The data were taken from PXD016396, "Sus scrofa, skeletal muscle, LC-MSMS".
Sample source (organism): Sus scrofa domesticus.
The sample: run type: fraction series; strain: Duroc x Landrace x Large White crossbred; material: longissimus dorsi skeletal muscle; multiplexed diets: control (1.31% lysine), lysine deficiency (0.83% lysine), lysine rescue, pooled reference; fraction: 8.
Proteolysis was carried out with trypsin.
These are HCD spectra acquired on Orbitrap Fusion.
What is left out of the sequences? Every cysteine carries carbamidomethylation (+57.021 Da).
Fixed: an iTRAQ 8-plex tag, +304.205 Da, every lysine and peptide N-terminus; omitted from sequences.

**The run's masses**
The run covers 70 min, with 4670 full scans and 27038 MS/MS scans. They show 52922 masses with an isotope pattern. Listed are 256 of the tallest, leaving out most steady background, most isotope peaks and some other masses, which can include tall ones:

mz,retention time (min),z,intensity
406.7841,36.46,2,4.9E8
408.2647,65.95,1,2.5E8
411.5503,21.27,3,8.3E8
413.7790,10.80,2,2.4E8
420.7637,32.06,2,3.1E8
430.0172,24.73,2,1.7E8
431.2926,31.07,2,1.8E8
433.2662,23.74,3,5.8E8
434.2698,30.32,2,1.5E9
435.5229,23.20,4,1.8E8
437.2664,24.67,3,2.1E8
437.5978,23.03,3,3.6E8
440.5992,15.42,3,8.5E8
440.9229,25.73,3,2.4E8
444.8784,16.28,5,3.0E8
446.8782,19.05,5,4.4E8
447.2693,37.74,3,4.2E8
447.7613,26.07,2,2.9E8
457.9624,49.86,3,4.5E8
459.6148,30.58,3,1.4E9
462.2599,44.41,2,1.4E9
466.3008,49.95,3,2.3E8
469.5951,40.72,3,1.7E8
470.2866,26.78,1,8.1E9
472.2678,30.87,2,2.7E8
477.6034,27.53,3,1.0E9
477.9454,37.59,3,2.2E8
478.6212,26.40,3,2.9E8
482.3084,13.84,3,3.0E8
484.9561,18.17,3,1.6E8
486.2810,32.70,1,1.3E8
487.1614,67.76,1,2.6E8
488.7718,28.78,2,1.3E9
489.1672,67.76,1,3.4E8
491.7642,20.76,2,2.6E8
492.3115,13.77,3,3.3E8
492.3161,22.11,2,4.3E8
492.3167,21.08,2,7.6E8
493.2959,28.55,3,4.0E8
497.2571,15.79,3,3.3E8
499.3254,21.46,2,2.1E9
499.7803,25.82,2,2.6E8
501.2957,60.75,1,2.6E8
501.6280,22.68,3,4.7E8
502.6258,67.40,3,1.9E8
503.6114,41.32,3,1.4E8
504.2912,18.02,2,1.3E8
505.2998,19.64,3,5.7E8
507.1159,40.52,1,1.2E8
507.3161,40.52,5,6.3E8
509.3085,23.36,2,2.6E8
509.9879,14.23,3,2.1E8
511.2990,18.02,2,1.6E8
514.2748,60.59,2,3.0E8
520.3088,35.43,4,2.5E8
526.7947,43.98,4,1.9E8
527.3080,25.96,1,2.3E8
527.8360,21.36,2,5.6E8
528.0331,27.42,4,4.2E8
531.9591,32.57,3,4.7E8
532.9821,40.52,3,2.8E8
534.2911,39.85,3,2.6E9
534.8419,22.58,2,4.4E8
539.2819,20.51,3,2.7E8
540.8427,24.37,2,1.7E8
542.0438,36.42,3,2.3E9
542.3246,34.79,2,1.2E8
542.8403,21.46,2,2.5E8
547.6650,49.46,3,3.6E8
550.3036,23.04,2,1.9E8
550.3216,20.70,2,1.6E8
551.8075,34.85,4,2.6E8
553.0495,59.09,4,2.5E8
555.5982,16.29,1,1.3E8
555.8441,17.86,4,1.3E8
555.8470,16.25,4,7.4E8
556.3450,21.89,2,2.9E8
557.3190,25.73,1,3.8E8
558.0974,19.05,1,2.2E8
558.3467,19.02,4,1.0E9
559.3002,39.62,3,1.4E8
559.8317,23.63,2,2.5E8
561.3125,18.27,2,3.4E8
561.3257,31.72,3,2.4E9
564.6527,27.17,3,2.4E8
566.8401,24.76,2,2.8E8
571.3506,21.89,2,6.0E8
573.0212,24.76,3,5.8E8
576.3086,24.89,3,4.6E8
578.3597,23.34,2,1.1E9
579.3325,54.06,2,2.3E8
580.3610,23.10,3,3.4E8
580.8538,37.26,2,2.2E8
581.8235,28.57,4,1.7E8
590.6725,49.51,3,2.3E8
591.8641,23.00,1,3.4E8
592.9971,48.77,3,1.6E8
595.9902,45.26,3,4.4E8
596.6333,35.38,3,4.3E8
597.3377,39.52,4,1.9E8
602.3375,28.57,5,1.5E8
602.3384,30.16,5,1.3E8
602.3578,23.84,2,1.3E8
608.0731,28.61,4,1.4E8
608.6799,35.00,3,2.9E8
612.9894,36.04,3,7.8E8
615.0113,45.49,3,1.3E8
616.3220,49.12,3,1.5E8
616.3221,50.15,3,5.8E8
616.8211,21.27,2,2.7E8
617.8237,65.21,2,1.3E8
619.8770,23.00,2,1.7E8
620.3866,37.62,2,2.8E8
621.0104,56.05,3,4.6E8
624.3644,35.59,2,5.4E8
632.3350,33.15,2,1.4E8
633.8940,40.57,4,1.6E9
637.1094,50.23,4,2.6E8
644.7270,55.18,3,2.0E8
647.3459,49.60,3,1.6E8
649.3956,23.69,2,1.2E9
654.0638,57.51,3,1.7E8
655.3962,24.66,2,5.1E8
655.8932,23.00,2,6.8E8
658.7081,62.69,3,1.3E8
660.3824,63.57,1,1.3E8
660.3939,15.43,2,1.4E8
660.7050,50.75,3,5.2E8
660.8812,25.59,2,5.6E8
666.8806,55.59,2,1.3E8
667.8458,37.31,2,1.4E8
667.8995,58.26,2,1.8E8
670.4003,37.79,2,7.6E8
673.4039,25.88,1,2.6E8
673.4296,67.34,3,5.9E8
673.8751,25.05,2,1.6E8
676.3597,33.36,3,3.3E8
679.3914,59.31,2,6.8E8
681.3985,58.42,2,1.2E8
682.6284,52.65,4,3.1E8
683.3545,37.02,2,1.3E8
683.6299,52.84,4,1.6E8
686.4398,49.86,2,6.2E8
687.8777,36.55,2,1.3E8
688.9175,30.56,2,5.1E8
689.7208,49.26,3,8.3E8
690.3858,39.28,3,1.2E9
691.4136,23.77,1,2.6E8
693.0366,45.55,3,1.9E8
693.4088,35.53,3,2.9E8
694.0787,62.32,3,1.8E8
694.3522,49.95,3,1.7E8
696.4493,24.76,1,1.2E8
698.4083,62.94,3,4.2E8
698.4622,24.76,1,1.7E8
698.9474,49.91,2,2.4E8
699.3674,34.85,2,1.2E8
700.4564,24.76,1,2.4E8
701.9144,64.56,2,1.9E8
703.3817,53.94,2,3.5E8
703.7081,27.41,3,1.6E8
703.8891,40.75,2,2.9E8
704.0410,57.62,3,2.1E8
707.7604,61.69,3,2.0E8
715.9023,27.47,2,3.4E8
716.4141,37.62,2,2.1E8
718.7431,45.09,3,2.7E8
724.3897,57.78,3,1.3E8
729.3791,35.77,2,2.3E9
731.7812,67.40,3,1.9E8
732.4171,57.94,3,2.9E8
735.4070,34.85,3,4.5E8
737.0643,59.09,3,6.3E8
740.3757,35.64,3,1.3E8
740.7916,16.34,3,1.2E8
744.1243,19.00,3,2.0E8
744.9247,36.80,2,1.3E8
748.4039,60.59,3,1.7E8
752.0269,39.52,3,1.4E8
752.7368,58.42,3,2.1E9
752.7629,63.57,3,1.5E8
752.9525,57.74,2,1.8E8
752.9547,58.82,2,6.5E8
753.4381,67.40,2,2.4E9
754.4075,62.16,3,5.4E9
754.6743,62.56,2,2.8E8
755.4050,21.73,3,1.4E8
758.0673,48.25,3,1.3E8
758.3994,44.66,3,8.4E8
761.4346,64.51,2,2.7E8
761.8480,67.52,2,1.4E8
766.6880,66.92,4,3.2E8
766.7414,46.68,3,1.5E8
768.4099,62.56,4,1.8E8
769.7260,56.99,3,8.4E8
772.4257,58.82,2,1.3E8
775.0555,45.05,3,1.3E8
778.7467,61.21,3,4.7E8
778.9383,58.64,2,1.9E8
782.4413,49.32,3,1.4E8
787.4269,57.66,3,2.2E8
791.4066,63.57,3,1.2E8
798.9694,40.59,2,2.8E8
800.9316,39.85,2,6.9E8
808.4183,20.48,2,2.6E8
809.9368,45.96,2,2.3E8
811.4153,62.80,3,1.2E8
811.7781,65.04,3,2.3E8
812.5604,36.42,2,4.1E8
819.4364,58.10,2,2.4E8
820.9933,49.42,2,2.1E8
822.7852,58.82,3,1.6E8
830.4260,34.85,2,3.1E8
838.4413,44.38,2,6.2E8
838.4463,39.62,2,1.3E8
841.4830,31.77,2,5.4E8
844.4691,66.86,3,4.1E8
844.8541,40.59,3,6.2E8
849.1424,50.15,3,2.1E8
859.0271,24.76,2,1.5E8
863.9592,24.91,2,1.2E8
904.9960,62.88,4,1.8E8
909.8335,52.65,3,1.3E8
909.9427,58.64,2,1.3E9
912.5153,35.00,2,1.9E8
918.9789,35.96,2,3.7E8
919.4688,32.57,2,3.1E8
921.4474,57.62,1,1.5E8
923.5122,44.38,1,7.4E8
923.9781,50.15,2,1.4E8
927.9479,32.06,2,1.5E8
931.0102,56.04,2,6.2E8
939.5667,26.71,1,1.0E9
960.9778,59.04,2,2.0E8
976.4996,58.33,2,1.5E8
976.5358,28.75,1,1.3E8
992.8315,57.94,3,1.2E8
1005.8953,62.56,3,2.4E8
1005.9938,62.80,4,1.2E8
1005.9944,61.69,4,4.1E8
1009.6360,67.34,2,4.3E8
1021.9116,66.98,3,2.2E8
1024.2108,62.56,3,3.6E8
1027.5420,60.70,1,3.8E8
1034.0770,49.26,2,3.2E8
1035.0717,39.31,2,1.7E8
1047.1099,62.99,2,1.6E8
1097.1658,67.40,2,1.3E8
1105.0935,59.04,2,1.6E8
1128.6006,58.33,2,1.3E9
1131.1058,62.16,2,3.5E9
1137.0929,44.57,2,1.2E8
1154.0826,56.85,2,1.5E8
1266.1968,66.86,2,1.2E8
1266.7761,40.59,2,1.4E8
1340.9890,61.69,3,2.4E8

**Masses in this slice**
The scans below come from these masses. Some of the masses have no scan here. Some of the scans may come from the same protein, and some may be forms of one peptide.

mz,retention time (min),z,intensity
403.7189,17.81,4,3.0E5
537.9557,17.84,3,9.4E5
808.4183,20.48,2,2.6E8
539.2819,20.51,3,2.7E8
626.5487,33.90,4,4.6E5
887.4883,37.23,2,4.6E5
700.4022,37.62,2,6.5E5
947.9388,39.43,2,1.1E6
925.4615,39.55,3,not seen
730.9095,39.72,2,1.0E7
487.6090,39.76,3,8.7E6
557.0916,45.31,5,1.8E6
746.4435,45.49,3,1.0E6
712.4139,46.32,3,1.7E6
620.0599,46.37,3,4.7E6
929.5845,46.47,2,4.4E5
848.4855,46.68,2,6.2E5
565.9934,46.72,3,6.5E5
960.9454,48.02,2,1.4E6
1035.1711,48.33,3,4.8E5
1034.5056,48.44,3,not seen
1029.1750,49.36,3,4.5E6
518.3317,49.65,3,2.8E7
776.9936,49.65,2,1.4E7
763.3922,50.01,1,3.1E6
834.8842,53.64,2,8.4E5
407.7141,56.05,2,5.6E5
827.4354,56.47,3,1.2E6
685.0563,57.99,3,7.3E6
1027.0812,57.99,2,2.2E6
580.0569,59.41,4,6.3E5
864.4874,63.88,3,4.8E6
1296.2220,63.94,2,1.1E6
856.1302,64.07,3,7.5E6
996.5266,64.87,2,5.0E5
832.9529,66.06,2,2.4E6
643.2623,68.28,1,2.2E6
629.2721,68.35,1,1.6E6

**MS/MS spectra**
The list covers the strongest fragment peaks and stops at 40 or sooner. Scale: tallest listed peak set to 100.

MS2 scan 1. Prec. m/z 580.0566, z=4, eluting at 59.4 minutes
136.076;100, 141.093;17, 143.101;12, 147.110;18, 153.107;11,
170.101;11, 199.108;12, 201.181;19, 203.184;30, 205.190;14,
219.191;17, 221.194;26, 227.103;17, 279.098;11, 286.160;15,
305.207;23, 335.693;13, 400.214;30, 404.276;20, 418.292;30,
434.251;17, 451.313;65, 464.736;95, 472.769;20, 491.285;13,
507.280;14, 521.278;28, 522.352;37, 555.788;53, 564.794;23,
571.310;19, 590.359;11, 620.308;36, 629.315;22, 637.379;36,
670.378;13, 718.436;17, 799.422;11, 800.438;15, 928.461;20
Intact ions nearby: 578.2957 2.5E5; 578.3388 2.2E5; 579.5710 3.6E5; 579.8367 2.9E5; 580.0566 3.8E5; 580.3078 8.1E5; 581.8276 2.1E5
Assignments:
136.076 imm(Y)
279.098 int. YD
286.160 b2 2+
335.693 b3 2+
400.214 b4 2+
434.251 b1
451.313 y1
464.736 b5 2+
521.278 b6 2+
522.352 y2
555.788 b7-H2O 2+
564.794 b7 2+
571.310 b2
620.308 b8-H2O 2+
629.315 b8 2+
637.379 y3
670.378 b3
799.422 b4
800.438 y4
928.461 b5
Peptide call: EHVEEISELFYDAK 0.99
From: RuvB-like helicase (RUVBL1, A0A8D1WY77)

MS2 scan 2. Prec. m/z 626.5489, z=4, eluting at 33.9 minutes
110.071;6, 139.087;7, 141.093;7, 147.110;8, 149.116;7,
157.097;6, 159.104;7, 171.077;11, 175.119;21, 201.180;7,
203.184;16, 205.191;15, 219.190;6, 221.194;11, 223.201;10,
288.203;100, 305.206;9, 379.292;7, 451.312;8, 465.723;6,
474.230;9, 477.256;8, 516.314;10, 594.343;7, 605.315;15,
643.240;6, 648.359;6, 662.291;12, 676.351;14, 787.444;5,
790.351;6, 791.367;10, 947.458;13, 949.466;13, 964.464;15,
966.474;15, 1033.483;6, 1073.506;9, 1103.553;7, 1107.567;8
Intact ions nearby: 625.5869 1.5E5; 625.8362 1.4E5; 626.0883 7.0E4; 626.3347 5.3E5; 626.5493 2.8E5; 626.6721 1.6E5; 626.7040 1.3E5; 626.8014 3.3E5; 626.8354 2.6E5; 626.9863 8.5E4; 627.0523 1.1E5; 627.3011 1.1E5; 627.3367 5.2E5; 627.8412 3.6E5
Assignments:
175.119 y1
474.230 y4
477.256 b2
605.315 b4
648.359 a5
662.291 y6
676.351 b5
790.351 y7
1073.506 y10
Peptide call: GDAGAP[+15.9949]GAP[+15.9949]GSQGAP[+15.9949]GLQGMP[+15.9949]GER 0.35; another sequence or form 0.65
From: Alpha1 chain of type I collagen (COL1A1, A0A1S7J210), if the peptide is right

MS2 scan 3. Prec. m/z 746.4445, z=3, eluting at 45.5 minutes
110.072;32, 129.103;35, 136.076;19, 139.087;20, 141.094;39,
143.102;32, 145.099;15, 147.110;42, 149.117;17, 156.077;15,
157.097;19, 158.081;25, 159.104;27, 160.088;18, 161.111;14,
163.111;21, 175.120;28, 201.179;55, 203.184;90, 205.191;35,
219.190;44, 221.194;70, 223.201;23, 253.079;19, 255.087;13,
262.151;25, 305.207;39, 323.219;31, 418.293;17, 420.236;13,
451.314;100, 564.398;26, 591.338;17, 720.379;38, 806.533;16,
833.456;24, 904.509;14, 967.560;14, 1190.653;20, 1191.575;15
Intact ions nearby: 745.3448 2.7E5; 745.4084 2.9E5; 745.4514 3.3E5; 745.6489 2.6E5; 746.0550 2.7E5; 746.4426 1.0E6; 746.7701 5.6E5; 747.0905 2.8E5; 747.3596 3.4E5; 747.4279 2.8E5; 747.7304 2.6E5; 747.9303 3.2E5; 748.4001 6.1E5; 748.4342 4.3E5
Assignments: none made
Peptide call: no peptide assigned

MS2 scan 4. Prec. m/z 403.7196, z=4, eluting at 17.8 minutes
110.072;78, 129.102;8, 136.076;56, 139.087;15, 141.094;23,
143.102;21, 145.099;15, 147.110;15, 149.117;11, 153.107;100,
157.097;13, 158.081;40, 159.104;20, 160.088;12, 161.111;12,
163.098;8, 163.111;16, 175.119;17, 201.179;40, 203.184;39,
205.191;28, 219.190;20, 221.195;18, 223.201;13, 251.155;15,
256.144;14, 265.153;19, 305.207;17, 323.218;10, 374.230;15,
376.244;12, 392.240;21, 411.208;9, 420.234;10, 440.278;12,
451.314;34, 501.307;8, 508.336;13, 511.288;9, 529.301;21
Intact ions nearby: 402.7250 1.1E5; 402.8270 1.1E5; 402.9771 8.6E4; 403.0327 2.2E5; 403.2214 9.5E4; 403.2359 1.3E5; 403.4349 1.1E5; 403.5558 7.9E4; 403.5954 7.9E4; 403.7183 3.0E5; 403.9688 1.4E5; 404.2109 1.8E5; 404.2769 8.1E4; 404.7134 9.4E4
Assignments:
110.072 imm(H)
136.076 imm(Y)
256.144 b2-H2O 2+
265.153 b2 2+
392.240 b1
411.208 b4 2+
451.314 y1
501.307 a2
508.336 y2
511.288 b2-H2O
529.301 b2
Peptide call: SHYEEGPGK 0.99
From: Cytochrome c oxidase subunit 7C, mitochondrial (COX7C, Q1W0Y2)

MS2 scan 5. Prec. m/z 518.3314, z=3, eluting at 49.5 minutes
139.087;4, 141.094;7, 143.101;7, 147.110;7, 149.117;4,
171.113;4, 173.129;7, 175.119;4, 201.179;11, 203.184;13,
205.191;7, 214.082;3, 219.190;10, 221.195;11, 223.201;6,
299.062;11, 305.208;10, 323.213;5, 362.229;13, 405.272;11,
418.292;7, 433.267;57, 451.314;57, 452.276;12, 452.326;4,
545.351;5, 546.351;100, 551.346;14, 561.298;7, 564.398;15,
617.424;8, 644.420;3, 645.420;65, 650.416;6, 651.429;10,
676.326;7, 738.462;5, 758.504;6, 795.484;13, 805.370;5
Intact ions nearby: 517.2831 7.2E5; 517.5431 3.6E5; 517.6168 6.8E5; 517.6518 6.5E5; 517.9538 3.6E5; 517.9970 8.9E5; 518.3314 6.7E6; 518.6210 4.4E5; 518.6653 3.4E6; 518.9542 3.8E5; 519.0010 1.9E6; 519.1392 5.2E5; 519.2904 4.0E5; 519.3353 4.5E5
Assignments:
171.113 int. LG
305.208 whole tag
362.229 b1
405.272 a2
433.267 b2
451.314 y1
546.351 b3
564.398 y2
617.424 a4
645.420 b4
651.429 y3
738.462 y4
758.504 b5
795.484 y5
Peptide call: GALVLGSSLK 0.99
From: glycogenin glucosyltransferase (A0A480PWJ1)

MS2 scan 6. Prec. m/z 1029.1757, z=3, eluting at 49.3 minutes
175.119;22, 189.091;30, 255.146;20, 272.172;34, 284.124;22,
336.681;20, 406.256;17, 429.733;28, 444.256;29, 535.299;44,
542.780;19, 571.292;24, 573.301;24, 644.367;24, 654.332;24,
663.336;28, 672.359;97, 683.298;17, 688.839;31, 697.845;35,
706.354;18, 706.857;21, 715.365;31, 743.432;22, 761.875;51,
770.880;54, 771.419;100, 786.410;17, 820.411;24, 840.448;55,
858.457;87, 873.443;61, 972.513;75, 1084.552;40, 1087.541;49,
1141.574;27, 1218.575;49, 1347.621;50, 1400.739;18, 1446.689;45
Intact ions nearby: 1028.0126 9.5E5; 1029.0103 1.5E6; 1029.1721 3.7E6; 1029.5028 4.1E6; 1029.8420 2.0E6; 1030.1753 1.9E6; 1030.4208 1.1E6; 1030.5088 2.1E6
Assignments:
175.119 y1
255.146 y2-NH3
272.172 y2
284.124 int. PEG
336.681 b3 2+
406.256 b1
429.733 b5 2+
444.256 y4
535.299 b2
542.780 b7 2+
571.292 b8 2+
573.301 y5
644.367 a3
654.332 b10-H2O 2+
663.336 b10 2+
672.359 b3
697.845 b11-H2O 2+
706.857 b11 2+
743.432 a4
761.875 b12-H2O 2+
770.880 b12 2+
771.419 b4
786.410 y7
820.411 b13 2+
840.448 b5-H2O
858.457 b5
873.443 y8
972.513 y9
1084.552 b7
1087.541 y10
1141.574 b8
1218.575 y11
1347.621 y12
1446.689 y13
Peptide call: TEHVSPEGPSSQVVEMDVSNVEATPR 0.95
From: IF rod domain-containing protein (A0A4X1UHN0)

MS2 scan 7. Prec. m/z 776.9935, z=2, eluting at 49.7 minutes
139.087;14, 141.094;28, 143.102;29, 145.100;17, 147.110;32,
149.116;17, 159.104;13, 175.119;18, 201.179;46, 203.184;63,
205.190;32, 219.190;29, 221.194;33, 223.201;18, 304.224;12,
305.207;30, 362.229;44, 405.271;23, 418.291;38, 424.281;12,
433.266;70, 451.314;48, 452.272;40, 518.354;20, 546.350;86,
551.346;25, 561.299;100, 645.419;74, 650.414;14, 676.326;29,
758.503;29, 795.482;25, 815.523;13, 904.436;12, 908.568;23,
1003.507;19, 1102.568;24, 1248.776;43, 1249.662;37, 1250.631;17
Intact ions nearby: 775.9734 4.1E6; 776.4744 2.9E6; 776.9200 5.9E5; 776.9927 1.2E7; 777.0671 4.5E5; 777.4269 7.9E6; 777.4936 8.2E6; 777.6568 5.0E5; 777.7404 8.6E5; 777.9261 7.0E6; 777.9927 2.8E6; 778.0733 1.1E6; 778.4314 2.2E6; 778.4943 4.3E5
The same neutral mass as scan 5, in a different charge state and at about the same time. Shared peaks include that scan's b1, b2, b3, b4, b5, y1 and y5.
Assignments:
362.229 b1
405.271 a2
433.266 b2
451.314 y1
518.354 a3
546.350 b3
645.419 b4
758.503 b5
795.482 y5
815.523 b6
908.568 y6
Peptide call: GALVLGSSLK 0.99
From: glycogenin glucosyltransferase (A0A480PWJ1)

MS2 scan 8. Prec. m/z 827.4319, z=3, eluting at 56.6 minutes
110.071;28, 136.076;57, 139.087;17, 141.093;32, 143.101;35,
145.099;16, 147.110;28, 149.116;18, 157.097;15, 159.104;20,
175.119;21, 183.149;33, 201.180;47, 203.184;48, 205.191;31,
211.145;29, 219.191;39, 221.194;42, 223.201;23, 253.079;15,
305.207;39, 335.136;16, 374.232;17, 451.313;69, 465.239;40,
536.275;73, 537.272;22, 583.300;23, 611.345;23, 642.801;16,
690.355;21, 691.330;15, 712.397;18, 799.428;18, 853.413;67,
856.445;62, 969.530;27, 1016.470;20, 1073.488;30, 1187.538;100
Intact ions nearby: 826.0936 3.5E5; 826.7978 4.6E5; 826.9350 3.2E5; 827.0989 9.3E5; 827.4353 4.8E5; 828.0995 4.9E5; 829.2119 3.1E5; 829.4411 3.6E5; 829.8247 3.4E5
Assignments:
136.076 imm(Y)
183.149 int. PL-CO
211.145 int. PL
335.136 int. YGN
451.313 y1
465.239 b1
536.275 b2
611.345 y2
690.355 b4
712.397 y3
799.428 y4
853.413 b5
856.445 y5
969.530 y6
1016.470 b6
1073.488 b7
1187.538 b8
Peptide call: CAPGYYGNPLLIGSTCK isolated at M+1 0.99
From: Laminin subunit alpha-4 (A0A4X1V4N3)

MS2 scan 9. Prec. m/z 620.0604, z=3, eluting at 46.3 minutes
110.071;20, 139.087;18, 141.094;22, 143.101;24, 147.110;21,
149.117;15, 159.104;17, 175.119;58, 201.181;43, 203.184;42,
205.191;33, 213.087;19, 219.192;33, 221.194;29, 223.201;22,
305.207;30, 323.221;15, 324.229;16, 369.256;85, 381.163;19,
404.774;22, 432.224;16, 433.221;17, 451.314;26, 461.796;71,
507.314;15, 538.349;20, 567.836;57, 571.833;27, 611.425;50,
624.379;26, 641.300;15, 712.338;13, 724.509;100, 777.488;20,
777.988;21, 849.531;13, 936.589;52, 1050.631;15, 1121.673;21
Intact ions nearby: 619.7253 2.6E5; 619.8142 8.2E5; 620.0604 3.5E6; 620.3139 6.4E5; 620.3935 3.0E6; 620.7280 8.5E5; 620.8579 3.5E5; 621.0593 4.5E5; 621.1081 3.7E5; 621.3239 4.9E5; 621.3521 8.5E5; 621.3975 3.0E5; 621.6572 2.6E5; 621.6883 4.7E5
Assignments:
175.119 y1
213.087 int. PD
324.229 int. LPI
369.256 b1 2+
404.774 b2 2+
461.796 b3 2+
567.836 b5 2+
611.425 y5
624.379 b6 2+
724.509 y6
777.488 b9-NH3 2+
777.988 b9-NH3 2+ isotope
936.589 y8
1050.631 y9
1121.673 y10
Peptide call: KANPDLPILIR 0.99
From: NADH dehydrogenase [ubiquinone] 1 alpha subcomplex subunit 2 (NDUFA2, A0A8D1YX15)

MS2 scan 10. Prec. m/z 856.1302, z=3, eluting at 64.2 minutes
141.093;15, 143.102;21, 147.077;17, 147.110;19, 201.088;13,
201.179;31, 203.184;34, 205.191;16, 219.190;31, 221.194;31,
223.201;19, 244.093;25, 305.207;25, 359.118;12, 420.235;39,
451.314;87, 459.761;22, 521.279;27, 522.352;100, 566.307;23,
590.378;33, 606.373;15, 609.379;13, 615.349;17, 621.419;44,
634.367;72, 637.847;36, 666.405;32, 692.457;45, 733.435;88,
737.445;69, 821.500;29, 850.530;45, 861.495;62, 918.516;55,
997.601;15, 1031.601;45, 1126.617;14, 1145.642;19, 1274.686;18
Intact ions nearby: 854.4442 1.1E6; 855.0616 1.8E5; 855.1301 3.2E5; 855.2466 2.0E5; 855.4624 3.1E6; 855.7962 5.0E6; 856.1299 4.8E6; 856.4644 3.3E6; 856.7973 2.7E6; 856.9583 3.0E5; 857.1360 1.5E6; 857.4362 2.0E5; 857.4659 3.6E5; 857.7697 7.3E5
Assignments:
201.088 int. EA
244.093 int. NE
359.118 int. AGDD
420.235 b1
451.314 y1
521.279 b2
522.352 y2
606.373 a3
621.419 y3
634.367 b3
637.847 y10-H2O 2+
692.457 y4
733.435 b4
821.500 y5
861.495 b5
918.516 b6
1031.601 b7
1145.642 b8
1274.686 b9
Peptide call: DTLVQGLNEAGDDLEAVAK 0.99
From: eIF5-mimic protein 1 (BZW2, A0A8D0PSE5)

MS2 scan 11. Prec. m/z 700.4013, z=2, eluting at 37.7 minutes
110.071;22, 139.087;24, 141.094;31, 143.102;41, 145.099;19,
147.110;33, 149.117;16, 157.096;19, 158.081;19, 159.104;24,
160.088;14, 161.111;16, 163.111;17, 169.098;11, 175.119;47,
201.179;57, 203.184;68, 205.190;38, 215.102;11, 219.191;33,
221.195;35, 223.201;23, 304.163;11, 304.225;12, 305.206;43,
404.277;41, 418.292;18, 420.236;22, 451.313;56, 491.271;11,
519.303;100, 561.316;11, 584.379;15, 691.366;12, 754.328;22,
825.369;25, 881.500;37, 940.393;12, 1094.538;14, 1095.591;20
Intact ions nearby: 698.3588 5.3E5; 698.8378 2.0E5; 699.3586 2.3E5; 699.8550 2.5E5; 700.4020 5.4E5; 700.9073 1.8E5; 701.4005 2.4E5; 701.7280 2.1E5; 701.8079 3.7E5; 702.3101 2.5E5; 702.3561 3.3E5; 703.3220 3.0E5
Assignments: none made
Peptide call: no reliable match

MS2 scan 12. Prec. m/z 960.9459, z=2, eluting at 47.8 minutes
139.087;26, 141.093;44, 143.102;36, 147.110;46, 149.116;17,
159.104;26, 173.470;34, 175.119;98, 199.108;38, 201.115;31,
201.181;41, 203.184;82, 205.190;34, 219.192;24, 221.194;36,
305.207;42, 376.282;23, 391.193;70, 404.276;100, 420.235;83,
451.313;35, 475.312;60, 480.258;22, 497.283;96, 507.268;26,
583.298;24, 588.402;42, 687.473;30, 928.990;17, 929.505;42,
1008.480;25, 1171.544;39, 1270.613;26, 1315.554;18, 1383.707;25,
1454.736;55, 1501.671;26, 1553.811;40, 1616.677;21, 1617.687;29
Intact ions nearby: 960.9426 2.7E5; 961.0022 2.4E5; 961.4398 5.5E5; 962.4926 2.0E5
Assignments:
175.119 y1
391.193 y3
420.235 b1
507.268 b2
1315.554 y11
1501.671 y13
Peptide call: DSVSSAWNTYDTDR 0.90
From: Reticulocalbin-3 (RCN3, A0A8D1X3N0)

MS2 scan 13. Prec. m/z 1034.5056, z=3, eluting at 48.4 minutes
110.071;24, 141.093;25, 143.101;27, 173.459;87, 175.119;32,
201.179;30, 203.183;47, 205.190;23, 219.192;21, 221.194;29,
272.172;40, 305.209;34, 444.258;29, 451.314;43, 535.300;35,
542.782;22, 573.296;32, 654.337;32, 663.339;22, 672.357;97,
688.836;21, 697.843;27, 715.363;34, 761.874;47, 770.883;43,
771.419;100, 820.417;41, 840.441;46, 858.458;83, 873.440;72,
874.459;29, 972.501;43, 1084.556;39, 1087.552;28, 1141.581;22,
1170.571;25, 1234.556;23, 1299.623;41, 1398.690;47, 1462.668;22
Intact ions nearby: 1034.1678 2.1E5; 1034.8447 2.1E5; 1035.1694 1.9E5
Relative to scan 6, the neutral mass is about 15.99 Da heavier. Recurring here: that scan's b13 2+, y1, y2, y4, y5, y8, y9 and y10. Shifted by that mass: that scan's y11 to 1234.556, y13 to 1462.668.
Assignments:
110.071 imm(H)
175.119 y1
272.172 y2
444.258 y4
535.300 b2
542.782 b7 2+
573.296 y5
654.337 b10-H2O 2+
663.339 b10 2+
672.357 b3
697.843 b11-H2O 2+
761.874 b12-H2O 2+
770.883 b12 2+
771.419 b4
820.417 b13 2+
840.441 b5-H2O
858.458 b5
873.440 y8
972.501 y9
1084.556 b7
1087.552 y10
1141.581 b8
1170.571 y11-CH4SO
1234.556 y11
1299.623 y12-CH4SO
1398.690 y13-CH4SO
1462.668 y13
Peptide call: TEHVSPEGPSSQVVEM[+15.9949]DVSNVEATPR 0.98
From: IF rod domain-containing protein (A0A4X1UHN0)

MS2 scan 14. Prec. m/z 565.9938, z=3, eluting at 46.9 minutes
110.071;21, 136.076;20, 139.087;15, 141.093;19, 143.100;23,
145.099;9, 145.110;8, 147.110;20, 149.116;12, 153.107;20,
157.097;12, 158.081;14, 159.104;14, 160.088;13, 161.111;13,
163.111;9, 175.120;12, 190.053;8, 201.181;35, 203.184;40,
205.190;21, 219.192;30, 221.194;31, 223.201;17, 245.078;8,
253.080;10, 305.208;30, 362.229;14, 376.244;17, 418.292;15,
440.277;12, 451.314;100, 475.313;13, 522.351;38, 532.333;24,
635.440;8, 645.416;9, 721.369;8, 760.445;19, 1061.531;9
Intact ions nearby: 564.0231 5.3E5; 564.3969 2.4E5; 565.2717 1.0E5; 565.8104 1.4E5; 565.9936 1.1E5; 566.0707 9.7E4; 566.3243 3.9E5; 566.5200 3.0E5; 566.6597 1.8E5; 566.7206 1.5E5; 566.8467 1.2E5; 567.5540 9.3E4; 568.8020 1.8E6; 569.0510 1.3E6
Assignments:
305.208 whole tag
362.229 b1
451.314 y1
475.313 b2
522.351 y2
532.333 b3
635.440 y3
645.416 b4
760.445 b5
1061.531 b8
Peptide call: GLGLDEN[+0.9840]GLAK 0.90
From: RuvB-like helicase (RUVBL1, A0A8D1WY77)

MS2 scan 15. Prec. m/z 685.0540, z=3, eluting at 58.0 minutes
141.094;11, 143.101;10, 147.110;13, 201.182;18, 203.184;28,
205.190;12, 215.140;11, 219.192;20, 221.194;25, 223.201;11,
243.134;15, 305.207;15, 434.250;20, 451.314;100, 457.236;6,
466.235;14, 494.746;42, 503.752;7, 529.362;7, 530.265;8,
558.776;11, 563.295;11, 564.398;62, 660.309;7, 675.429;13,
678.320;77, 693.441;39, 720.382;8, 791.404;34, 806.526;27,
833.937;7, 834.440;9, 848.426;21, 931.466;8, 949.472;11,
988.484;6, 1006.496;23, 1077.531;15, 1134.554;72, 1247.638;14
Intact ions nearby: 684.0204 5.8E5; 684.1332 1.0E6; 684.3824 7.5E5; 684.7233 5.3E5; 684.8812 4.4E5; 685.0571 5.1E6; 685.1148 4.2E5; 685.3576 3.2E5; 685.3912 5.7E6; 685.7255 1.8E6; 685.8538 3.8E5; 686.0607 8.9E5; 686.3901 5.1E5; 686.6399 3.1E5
Assignments:
215.140 int. LE-CO
243.134 int. LE
434.250 b1
451.314 y1
563.295 b2
564.398 y2
660.309 b3-H2O
675.429 y3-H2O
678.320 b3
693.441 y3
791.404 b4
806.526 y4
848.426 b5
931.466 b6-H2O
949.472 b6
988.484 b7-H2O
1006.496 b7
1077.531 b8
1134.554 b9
1247.638 b10
Peptide call: EEDIGTGAGLLEIK 0.99
From: T-complex protein 1 subunit gamma (A0A480WDC3)

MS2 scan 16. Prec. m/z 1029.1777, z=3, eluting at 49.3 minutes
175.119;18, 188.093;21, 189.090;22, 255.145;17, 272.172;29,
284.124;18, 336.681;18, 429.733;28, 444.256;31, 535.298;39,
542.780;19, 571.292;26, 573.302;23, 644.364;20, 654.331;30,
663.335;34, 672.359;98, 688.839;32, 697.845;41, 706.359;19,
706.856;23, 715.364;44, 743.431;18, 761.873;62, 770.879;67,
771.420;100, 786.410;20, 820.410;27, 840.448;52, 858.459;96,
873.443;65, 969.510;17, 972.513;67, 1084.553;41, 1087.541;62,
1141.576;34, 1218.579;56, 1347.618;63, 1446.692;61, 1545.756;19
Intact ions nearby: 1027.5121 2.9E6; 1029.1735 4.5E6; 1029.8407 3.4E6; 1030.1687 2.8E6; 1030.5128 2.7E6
Same precursor as scan 6 and at about the same time. The peaks in common include scan 6's y5, y7, y8, y9, y10, y11, y12 and y13.
Assignments:
175.119 y1
255.145 y2-NH3
272.172 y2
284.124 int. PEG
336.681 b3 2+
429.733 b5 2+
444.256 y4
535.298 b2
542.780 b7 2+
571.292 b8 2+
573.302 y5
644.364 a3
654.331 b10-H2O 2+
663.335 b10 2+
672.359 b3
697.845 b11-H2O 2+
706.856 b11 2+
743.431 a4
761.873 b12-H2O 2+
770.879 b12 2+
771.420 b4
786.410 y7
820.410 b13 2+
840.448 b5-H2O
858.459 b5
873.443 y8
972.513 y9
1084.553 b7
1087.541 y10
1141.576 b8
1218.579 y11
1347.618 y12
1446.692 y13
1545.756 y14
Peptide call: TEHVSPEGPSSQVVEMDVSNVEATPR 0.85; another sequence or form 0.15
From: IF rod domain-containing protein (A0A4X1UHN0)

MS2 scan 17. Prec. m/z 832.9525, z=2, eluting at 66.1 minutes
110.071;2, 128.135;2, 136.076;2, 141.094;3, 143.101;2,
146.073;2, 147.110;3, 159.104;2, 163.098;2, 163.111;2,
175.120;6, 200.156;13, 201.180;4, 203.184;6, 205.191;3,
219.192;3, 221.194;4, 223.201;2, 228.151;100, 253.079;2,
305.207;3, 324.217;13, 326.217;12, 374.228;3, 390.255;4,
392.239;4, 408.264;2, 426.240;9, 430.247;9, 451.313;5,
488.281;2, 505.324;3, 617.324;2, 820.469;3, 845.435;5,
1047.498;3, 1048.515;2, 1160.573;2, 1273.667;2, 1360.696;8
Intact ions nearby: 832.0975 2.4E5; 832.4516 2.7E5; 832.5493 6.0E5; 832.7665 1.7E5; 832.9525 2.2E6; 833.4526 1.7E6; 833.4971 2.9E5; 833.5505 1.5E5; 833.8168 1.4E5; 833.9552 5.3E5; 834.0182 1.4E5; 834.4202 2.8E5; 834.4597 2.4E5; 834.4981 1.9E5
Assignments:
175.120 y1
392.239 b1
488.281 y4
505.324 b2
617.324 y5
820.469 b5
845.435 y7
1047.498 y9
1160.573 y10
1273.667 y11
Peptide call: SLLSDVEELAER 0.90
From: Laminin subunit alpha-4 (A0A4X1V4N3)

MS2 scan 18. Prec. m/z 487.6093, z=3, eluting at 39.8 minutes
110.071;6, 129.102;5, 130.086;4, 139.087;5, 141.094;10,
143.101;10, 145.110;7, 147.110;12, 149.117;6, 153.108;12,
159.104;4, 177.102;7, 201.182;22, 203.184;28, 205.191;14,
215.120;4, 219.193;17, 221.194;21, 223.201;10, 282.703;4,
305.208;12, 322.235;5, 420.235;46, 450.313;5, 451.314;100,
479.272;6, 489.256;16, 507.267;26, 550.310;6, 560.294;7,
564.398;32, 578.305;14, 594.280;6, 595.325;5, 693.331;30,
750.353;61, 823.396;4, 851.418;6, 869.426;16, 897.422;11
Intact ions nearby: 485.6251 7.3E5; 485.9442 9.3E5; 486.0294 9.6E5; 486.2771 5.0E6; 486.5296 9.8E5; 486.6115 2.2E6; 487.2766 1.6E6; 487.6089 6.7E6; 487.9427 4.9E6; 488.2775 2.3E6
Assignments:
282.703 y2 2+
305.208 whole tag
420.235 b1
451.314 y1
479.272 a2
489.256 b2-H2O
507.267 b2
550.310 a3
560.294 b3-H2O
564.398 y2
578.305 b3
693.331 b4
750.353 b5
869.426 a6
897.422 b6
Peptide call: DSADGFLK 0.99
From: Serotransferrin (TF, Q29443, Bos taurus), a common contaminant

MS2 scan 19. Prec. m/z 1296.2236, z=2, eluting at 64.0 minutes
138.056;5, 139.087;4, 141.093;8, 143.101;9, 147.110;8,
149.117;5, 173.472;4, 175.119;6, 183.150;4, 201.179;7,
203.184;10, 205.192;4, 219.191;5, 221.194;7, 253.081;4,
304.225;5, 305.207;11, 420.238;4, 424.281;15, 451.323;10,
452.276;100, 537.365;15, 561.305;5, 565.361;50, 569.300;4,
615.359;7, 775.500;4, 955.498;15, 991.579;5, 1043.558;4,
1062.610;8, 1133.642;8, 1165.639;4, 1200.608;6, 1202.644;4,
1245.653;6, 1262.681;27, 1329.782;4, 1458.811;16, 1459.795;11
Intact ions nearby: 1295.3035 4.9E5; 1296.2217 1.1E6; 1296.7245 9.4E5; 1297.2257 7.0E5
Assignments:
175.119 y1
424.281 a1
452.276 b1
537.365 a2
565.361 b2
615.359 y5
775.500 b4
955.498 y8
991.579 b6
1062.610 b7
1133.642 b8
1165.639 y10
1245.653 y11-NH3
1262.681 y11
1329.782 b10
1458.811 y13
Peptide call: FIPLSEAAPVPPIPNEQQLAR 0.99
From: COP9 signalosome complex subunit 8 (A0A8D1RF58)

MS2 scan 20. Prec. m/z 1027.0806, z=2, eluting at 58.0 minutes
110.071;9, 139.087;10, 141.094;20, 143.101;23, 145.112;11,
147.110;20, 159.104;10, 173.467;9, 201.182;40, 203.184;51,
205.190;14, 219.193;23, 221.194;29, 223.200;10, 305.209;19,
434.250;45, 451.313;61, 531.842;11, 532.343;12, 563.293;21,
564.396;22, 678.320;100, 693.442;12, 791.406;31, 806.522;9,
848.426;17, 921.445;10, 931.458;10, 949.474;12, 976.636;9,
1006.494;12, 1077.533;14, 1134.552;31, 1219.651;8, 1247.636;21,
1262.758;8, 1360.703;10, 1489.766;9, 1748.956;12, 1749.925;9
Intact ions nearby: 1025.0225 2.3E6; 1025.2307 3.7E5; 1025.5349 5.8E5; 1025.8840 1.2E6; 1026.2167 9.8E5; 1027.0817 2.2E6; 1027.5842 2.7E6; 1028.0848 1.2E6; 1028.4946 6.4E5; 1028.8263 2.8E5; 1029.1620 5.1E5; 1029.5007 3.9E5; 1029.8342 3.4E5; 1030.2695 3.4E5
The same neutral mass as scan 15, at another charge and at about the same time. The peaks in common include scan 15's b7, b8, b9, b10, y1, y2, y3 and y4.
Assignments:
305.209 whole tag
434.250 b1
451.313 y1
563.293 b2
564.396 y2
678.320 b3
693.442 y3
791.406 b4
806.522 y4
848.426 b5
931.458 b6-H2O
949.474 b6
976.636 y6
1006.494 b7
1077.533 b8
1134.552 b9
1247.636 b10
1262.758 y10
1360.703 b11
1489.766 b12
Peptide call: EEDIGTGAGLLEIK 0.99
From: T-complex protein 1 subunit gamma (A0A480WDC3)

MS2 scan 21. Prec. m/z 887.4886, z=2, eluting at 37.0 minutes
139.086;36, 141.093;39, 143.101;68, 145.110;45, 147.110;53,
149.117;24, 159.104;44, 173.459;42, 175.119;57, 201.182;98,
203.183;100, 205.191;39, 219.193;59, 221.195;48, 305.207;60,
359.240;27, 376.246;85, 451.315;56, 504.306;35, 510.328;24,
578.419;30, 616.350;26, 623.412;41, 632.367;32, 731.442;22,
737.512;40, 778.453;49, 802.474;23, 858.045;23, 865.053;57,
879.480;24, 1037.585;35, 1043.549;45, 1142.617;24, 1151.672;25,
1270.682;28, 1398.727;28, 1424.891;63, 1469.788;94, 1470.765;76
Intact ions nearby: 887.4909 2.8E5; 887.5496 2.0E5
Assignments:
175.119 y1
359.240 y3
376.246 b1
504.306 b2
616.350 y5
632.367 b3
731.442 b4
802.474 b5
1043.549 y9
1142.617 y10
1270.682 y11
1398.727 y12
Peptide call: AQQVAVQEQEIAR 0.99
From: Flotillin-1 (FLOT1, Q767L6)

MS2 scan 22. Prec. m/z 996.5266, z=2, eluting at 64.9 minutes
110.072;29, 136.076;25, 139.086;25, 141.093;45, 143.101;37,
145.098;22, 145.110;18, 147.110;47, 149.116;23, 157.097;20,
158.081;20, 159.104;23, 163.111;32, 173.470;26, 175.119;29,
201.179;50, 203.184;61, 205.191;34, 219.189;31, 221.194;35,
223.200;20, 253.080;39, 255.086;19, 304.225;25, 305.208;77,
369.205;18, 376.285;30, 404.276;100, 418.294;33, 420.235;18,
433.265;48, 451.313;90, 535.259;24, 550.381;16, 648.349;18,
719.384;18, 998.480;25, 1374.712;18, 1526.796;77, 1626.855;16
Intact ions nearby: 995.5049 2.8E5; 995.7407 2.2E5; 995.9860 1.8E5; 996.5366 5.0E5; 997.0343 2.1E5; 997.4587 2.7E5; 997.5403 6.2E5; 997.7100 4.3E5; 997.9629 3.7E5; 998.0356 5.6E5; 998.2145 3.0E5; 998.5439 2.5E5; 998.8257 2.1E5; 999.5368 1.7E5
Assignments:
175.119 y1
433.265 b1
Peptide call: QWSETVQPIMEALR 0.40; another sequence or form 0.60
From: COP9 signalosome complex subunit 8 (A0A8D1RF58), if the peptide is right

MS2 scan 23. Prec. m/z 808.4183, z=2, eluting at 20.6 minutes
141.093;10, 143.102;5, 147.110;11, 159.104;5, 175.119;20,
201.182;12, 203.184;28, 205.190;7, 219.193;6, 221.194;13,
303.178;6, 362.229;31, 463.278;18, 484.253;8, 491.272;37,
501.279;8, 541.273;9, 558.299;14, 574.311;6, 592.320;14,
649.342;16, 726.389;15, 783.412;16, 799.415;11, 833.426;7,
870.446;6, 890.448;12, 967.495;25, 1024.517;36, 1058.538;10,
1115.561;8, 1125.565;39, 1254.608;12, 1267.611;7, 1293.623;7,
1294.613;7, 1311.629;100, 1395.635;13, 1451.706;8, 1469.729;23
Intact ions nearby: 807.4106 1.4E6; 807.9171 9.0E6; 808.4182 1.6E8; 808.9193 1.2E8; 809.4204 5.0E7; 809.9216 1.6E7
Assignments:
175.119 y1
303.178 y3
362.229 b1
463.278 a2
484.253 y11 2+
491.272 b2
501.279 y5
541.273 y6-NH3
558.299 y6
574.311 b3-H2O
592.320 b3
649.342 b4
726.389 y8
783.412 y9
799.415 prec-H2O 2+
833.426 b6
870.446 y10
890.448 b7
967.495 y11
1024.517 y12
1058.538 b9
1115.561 b10
1125.565 y13
1254.608 y14
Peptide call: GETGPSGPAGPTGAR 0.99
From: Alpha1 chain of type I collagen (COL1A1, A0A1S7J210)

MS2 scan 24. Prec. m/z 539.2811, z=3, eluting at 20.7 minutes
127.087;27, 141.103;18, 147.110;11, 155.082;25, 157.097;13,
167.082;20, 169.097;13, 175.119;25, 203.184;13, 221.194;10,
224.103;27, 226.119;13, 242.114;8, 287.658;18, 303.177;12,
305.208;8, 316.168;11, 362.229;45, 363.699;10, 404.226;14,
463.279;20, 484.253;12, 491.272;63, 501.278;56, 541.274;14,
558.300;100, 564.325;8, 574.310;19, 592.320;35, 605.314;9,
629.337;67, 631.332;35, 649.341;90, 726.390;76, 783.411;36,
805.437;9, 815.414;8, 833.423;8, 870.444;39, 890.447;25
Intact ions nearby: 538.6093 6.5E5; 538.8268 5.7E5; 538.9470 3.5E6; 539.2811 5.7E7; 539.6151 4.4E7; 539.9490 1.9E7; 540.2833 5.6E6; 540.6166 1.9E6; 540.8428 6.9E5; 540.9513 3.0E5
Same neutral mass as scan 23, at another charge and at about the same time. Recurring here: scan 23's y1, y3, y5, y6, y8, y9, y10 and y11 2+.
Assignments:
127.087 int. GP-CO
141.103 int. PA-CO
155.082 int. GP
169.097 int. PA
175.119 y1
224.103 int. GPS-H2O
226.119 int. GPA
242.114 int. GPS
303.177 y3
363.699 y8 2+
404.226 y4
463.279 a2
484.253 y11 2+
491.272 b2
501.278 y5
541.274 y6-NH3
558.300 y6
564.325 a3
574.310 b3-H2O
592.320 b3
629.337 y7
631.332 b4-H2O
649.341 b4
726.390 y8
783.411 y9
815.414 b6-H2O
870.444 y10
890.447 b7
Peptide call: GETGPSGPAGPTGAR 0.99
From: Alpha1 chain of type I collagen (COL1A1, A0A1S7J210)

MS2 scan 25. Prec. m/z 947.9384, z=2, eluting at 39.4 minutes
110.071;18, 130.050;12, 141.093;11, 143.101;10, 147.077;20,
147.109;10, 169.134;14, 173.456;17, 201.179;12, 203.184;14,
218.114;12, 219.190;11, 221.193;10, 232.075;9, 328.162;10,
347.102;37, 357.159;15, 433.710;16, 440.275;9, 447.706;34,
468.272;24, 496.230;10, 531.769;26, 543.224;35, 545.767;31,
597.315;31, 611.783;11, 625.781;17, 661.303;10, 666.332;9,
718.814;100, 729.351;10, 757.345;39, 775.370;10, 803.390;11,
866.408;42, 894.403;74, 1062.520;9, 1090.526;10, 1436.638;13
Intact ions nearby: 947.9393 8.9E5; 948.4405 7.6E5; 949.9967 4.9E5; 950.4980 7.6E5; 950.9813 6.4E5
Assignments:
110.071 imm(H)
130.050 y1-NH3
147.077 y1
218.114 y2
232.075 int. CA
328.162 y3-H2O
347.102 int. CAD
357.159 int. PVC
440.275 a1
468.272 b1
543.224 int. PVCAD
545.767 b6 2+
597.315 b2
625.781 b7 2+
661.303 b8 2+
718.814 b9 2+
729.351 a3
757.345 b3
775.370 b10 2+
866.408 a4
894.403 b4
1090.526 b6
1436.638 b9
Peptide call: YECHPVCADLQAQ 0.99
From: Coiled-coil-helix-coiled-coil-helix domain containing 3 (CHCHD3, A0A8D1M9Z1)

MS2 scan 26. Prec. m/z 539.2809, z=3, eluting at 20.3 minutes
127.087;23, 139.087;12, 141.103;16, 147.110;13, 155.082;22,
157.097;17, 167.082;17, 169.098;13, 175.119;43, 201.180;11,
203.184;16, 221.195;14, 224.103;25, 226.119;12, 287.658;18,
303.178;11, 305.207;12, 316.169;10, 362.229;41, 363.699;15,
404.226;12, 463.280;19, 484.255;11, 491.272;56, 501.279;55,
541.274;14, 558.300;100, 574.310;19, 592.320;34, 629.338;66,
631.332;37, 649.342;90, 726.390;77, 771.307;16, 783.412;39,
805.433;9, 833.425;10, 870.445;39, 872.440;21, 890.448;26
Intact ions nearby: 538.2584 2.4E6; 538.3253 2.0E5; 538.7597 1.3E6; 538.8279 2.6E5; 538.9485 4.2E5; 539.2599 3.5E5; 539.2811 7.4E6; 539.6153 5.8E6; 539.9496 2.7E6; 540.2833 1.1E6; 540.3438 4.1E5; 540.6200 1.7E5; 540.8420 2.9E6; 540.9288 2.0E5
The same precursor as scan 24 and at about the same time. Shared peaks include scan 24's y5, y6, y7, y8, y8 2+, y9, y10 and y11 2+.
Assignments:
127.087 int. GP-CO
141.103 int. PA-CO
155.082 int. GP
169.098 int. PA
175.119 y1
226.119 int. GPA
303.178 y3
363.699 y8 2+
404.226 y4
463.280 a2
484.255 y11 2+
491.272 b2
501.279 y5
541.274 y6-NH3
558.300 y6
574.310 b3-H2O
592.320 b3
629.338 y7
631.332 b4-H2O
649.342 b4
726.390 y8
783.412 y9
805.433 a6
833.425 b6
870.445 y10
872.440 b7-H2O
890.448 b7
Peptide call: GETGPSGPAGPTGAR 0.99
From: Alpha1 chain of type I collagen (COL1A1, A0A1S7J210)

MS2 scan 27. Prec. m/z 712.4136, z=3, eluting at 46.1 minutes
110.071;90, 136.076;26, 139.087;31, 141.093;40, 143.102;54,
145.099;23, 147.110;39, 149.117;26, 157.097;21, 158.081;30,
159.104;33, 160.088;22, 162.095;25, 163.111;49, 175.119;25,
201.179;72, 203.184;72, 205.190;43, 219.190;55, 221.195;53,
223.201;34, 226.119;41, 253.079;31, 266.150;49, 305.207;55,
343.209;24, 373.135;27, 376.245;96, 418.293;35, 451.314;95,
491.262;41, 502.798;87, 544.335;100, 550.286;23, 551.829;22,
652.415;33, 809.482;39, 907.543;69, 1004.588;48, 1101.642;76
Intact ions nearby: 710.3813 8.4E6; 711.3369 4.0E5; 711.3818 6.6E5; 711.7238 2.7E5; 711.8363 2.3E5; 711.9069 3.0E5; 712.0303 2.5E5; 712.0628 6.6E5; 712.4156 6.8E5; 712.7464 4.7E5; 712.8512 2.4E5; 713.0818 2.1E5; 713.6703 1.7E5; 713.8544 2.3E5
Assignments:
175.119 y1
266.150 int. PAP
343.209 y3
491.262 int. PPAPQ
502.798 y10 2+
544.335 b3
652.415 y6
809.482 b6
907.543 y9
1004.588 y10
1101.642 y11
Peptide call: APAPPAPQPPPASPLVPAR 0.99
From: Protein cordon-bleu isoform X1 (A0A480EDX6)

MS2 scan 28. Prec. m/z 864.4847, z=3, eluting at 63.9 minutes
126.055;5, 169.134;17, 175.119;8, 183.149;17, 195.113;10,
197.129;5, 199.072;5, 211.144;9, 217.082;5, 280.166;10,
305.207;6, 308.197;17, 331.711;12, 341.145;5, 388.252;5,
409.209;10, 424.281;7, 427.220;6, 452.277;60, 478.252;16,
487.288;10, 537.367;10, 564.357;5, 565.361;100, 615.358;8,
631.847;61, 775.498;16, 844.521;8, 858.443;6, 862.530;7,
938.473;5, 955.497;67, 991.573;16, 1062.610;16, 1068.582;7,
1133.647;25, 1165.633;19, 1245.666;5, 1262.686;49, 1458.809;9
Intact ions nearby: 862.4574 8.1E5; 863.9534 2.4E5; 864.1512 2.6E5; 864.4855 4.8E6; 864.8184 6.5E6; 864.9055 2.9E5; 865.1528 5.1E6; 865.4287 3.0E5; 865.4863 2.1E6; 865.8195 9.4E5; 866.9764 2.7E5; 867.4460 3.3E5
The same neutral mass as scan 19, at another charge and at about the same time. The peaks in common include that scan's b7, b8, y1, y5, y8, y10, y11 and y13.
Assignments:
169.134 int. PV-CO
175.119 y1
183.149 int. IP-CO
195.113 int. PP
197.129 int. PV
199.072 int. SE-H2O
211.144 int. IP
217.082 int. SE
308.197 int. PPI
341.145 int. PNE
427.220 int. PLSE
452.277 b1
478.252 y8 2+
537.367 a2
565.361 b2
615.358 y5
631.847 y11 2+
775.498 b4
844.521 b5-H2O
858.443 y7
862.530 b5
938.473 y8-NH3
955.497 y8
991.573 b6
1062.610 b7
1068.582 y9
1133.647 b8
1165.633 y10
1245.666 y11-NH3
1262.686 y11
1458.809 y13
Peptide call: FIPLSEAAPVPPIPNEQQLAR 0.99
From: COP9 signalosome complex subunit 8 (A0A8D1RF58)

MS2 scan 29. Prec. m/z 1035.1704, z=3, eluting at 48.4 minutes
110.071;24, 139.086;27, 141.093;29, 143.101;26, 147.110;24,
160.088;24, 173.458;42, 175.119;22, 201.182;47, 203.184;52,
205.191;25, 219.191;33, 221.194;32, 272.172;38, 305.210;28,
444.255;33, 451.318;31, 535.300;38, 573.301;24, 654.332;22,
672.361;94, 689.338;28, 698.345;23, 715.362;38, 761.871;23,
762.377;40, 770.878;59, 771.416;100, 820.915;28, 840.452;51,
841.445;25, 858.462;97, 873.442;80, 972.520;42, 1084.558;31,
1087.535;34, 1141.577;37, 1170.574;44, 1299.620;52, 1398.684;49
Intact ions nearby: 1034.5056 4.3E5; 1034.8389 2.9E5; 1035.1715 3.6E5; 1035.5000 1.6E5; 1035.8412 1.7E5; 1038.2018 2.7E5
Assignments:
110.071 imm(H)
175.119 y1
272.172 y2
444.255 y4
535.300 b2
573.301 y5
654.332 b10-H2O 2+
672.361 b3
761.871 b12-H2O 2+
762.377 b12-H2O 2+ isotope
770.878 b12 2+
840.452 b5-H2O
858.462 b5
873.442 y8
972.520 y9
1084.558 b7
1087.535 y10
1141.577 b8
1170.574 y11-CH4SO
1299.620 y12-CH4SO
1398.684 y13-CH4SO
Peptide call: TEHVSPEGPSSQVVEM[+15.9949]DVSNVEATPR isolated at M+2 0.95
From: IF rod domain-containing protein (A0A4X1UHN0)

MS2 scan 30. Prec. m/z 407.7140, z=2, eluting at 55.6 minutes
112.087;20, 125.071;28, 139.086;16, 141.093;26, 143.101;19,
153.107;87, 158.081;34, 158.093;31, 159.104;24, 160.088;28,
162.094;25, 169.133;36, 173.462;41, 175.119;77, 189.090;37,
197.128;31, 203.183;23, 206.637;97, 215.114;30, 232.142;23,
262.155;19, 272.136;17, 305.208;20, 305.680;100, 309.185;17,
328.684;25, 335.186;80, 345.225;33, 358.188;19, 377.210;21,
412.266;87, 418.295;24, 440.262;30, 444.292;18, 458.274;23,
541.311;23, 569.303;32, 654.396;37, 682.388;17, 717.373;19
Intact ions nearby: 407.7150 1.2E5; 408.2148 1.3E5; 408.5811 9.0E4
Assignments: none made
Peptide call: no peptide assigned

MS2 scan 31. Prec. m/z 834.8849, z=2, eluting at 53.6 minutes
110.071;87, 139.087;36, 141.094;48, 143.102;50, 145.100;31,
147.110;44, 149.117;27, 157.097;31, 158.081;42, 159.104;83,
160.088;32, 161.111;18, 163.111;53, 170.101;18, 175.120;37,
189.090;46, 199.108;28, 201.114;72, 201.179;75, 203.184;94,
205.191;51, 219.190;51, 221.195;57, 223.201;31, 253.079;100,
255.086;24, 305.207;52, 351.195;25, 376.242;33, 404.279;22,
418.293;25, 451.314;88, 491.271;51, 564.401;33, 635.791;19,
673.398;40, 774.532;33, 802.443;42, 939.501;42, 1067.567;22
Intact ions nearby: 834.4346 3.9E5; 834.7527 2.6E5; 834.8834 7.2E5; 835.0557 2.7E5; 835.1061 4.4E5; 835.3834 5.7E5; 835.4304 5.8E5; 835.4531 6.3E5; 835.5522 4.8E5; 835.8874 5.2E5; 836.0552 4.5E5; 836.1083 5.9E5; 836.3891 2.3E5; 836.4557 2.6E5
Assignments: none made
Peptide call: no confident match

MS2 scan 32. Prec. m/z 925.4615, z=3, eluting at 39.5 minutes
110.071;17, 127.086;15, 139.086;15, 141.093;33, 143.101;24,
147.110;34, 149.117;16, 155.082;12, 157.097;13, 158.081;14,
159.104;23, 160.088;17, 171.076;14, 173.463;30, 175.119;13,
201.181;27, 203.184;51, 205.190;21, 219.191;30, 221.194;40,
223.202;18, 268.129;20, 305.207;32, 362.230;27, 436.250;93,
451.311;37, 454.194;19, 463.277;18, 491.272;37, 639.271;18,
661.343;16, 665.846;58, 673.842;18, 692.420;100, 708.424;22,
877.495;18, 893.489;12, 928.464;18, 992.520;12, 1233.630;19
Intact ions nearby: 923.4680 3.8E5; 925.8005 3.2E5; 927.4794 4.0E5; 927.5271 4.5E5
Assignments:
268.129 int. P[+15.9949]GP
305.207 whole tag
362.230 b1
451.311 y1
463.277 a2
491.272 b2
661.343 b4
673.842 y11 2+
692.420 y4
877.495 y6
928.464 b7
992.520 y7
1233.630 y10
Peptide call: GEP[+15.9949]GPP[+15.9949]GPAGFAGP[+15.9949]P[+15.9949]GADGQP[+15.9949]GAK 0.20; GEP[+15.9949]GPP[+15.9949]GP[+15.9949]AGFAGPP[+15.9949]GADGQP[+15.9949]GAK 0.15; another sequence or form 0.65
From: Alpha1 chain of type I collagen (COL1A1, A0A1S7J210), if the peptide is right

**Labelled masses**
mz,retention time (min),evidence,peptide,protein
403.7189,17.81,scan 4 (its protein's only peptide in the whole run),SHYEEGPGK,COX7C (rests on one peptide)
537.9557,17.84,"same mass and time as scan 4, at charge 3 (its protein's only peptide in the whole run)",SHYEEGPGK,COX7C (rests on one peptide)
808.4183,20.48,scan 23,GETGPSGPAGPTGAR,COL1A1
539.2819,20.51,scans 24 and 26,GETGPSGPAGPTGAR,COL1A1
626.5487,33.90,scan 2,GDAGAP[+15.9949]GAP[+15.9949]GSQGAP[+15.9949]GLQGMP[+15.9949]GER (only a guess),"COL1A1, if the peptide is right"
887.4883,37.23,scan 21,AQQVAVQEQEIAR,FLOT1
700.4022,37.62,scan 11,unassigned,-
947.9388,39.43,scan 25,YECHPVCADLQAQ,CHCHD3
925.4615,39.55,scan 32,GEP[+15.9949]GPP[+15.9949]GPAGFAGP[+15.9949]P[+15.9949]GADGQP[+15.9949]GAK (only a guess),"COL1A1, if the peptide is right"
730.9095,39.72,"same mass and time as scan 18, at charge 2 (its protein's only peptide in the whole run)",DSADGFLK,"TF of Bos taurus, a contaminant (rests on one peptide)"
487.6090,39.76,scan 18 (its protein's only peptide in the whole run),DSADGFLK,"TF of Bos taurus, a contaminant (rests on one peptide)"
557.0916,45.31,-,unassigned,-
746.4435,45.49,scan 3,unassigned,-
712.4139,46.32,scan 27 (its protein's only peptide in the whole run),APAPPAPQPPPASPLVPAR,Protein cordon-bleu isoform X1 (A0A480EDX6) (rests on one peptide)
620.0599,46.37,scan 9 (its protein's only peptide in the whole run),KANPDLPILIR,NDUFA2 (rests on one peptide)
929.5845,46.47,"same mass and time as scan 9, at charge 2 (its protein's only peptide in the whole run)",KANPDLPILIR,NDUFA2 (rests on one peptide)
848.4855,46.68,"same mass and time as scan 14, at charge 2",GLGLDEN[+0.9840]GLAK,RUVBL1
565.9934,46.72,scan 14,GLGLDEN[+0.9840]GLAK,RUVBL1
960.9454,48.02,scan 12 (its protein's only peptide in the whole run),DSVSSAWNTYDTDR,RCN3 (rests on one peptide)
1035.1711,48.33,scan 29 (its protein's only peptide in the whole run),TEHVSPEGPSSQVVEM[+15.9949]DVSNVEATPR isolated at M+2,IF rod domain-containing protein (A0A4X1UHN0) (rests on one peptide)
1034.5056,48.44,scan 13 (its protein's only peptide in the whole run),TEHVSPEGPSSQVVEM[+15.9949]DVSNVEATPR,IF rod domain-containing protein (A0A4X1UHN0) (rests on one peptide)
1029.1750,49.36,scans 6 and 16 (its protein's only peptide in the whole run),TEHVSPEGPSSQVVEMDVSNVEATPR,IF rod domain-containing protein (A0A4X1UHN0) (rests on one peptide)
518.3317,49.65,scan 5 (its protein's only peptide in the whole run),GALVLGSSLK,glycogenin glucosyltransferase (A0A480PWJ1) (rests on one peptide)
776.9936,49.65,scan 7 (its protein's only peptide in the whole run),GALVLGSSLK,glycogenin glucosyltransferase (A0A480PWJ1) (rests on one peptide)
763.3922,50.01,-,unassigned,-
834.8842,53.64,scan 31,unassigned,-
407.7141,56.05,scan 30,unassigned,-
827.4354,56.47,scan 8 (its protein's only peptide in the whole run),CAPGYYGNPLLIGSTCK isolated at M+1,Laminin subunit alpha-4 (A0A4X1V4N3) (rests on one peptide)
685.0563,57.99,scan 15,EEDIGTGAGLLEIK,T-complex protein 1 subunit gamma (A0A480WDC3)
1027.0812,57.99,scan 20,EEDIGTGAGLLEIK,T-complex protein 1 subunit gamma (A0A480WDC3)
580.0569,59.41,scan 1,EHVEEISELFYDAK,RUVBL1
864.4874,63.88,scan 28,FIPLSEAAPVPPIPNEQQLAR,COP9 signalosome complex subunit 8 (A0A8D1RF58)
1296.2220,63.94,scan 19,FIPLSEAAPVPPIPNEQQLAR,COP9 signalosome complex subunit 8 (A0A8D1RF58)
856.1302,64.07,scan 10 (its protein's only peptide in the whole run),DTLVQGLNEAGDDLEAVAK,BZW2 (rests on one peptide)
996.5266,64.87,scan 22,QWSETVQPIMEALR (only a guess),"COP9 signalosome complex subunit 8 (A0A8D1RF58), if the peptide is right"
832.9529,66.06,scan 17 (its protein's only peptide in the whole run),SLLSDVEELAER,Laminin subunit alpha-4 (A0A4X1V4N3) (rests on one peptide)
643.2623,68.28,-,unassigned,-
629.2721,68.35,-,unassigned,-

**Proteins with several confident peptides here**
- Scans 1 and 14: 2 peptides of RuvB-like helicase (RUVBL1, A0A8D1WY77). These scans cover residues 23-33 and 428-441 of its 463 residues.
- Scans 8 and 17: 2 peptides of Laminin subunit alpha-4 (A0A4X1V4N3). These scans cover residues 169-185 and 348-359 of its 1824 residues.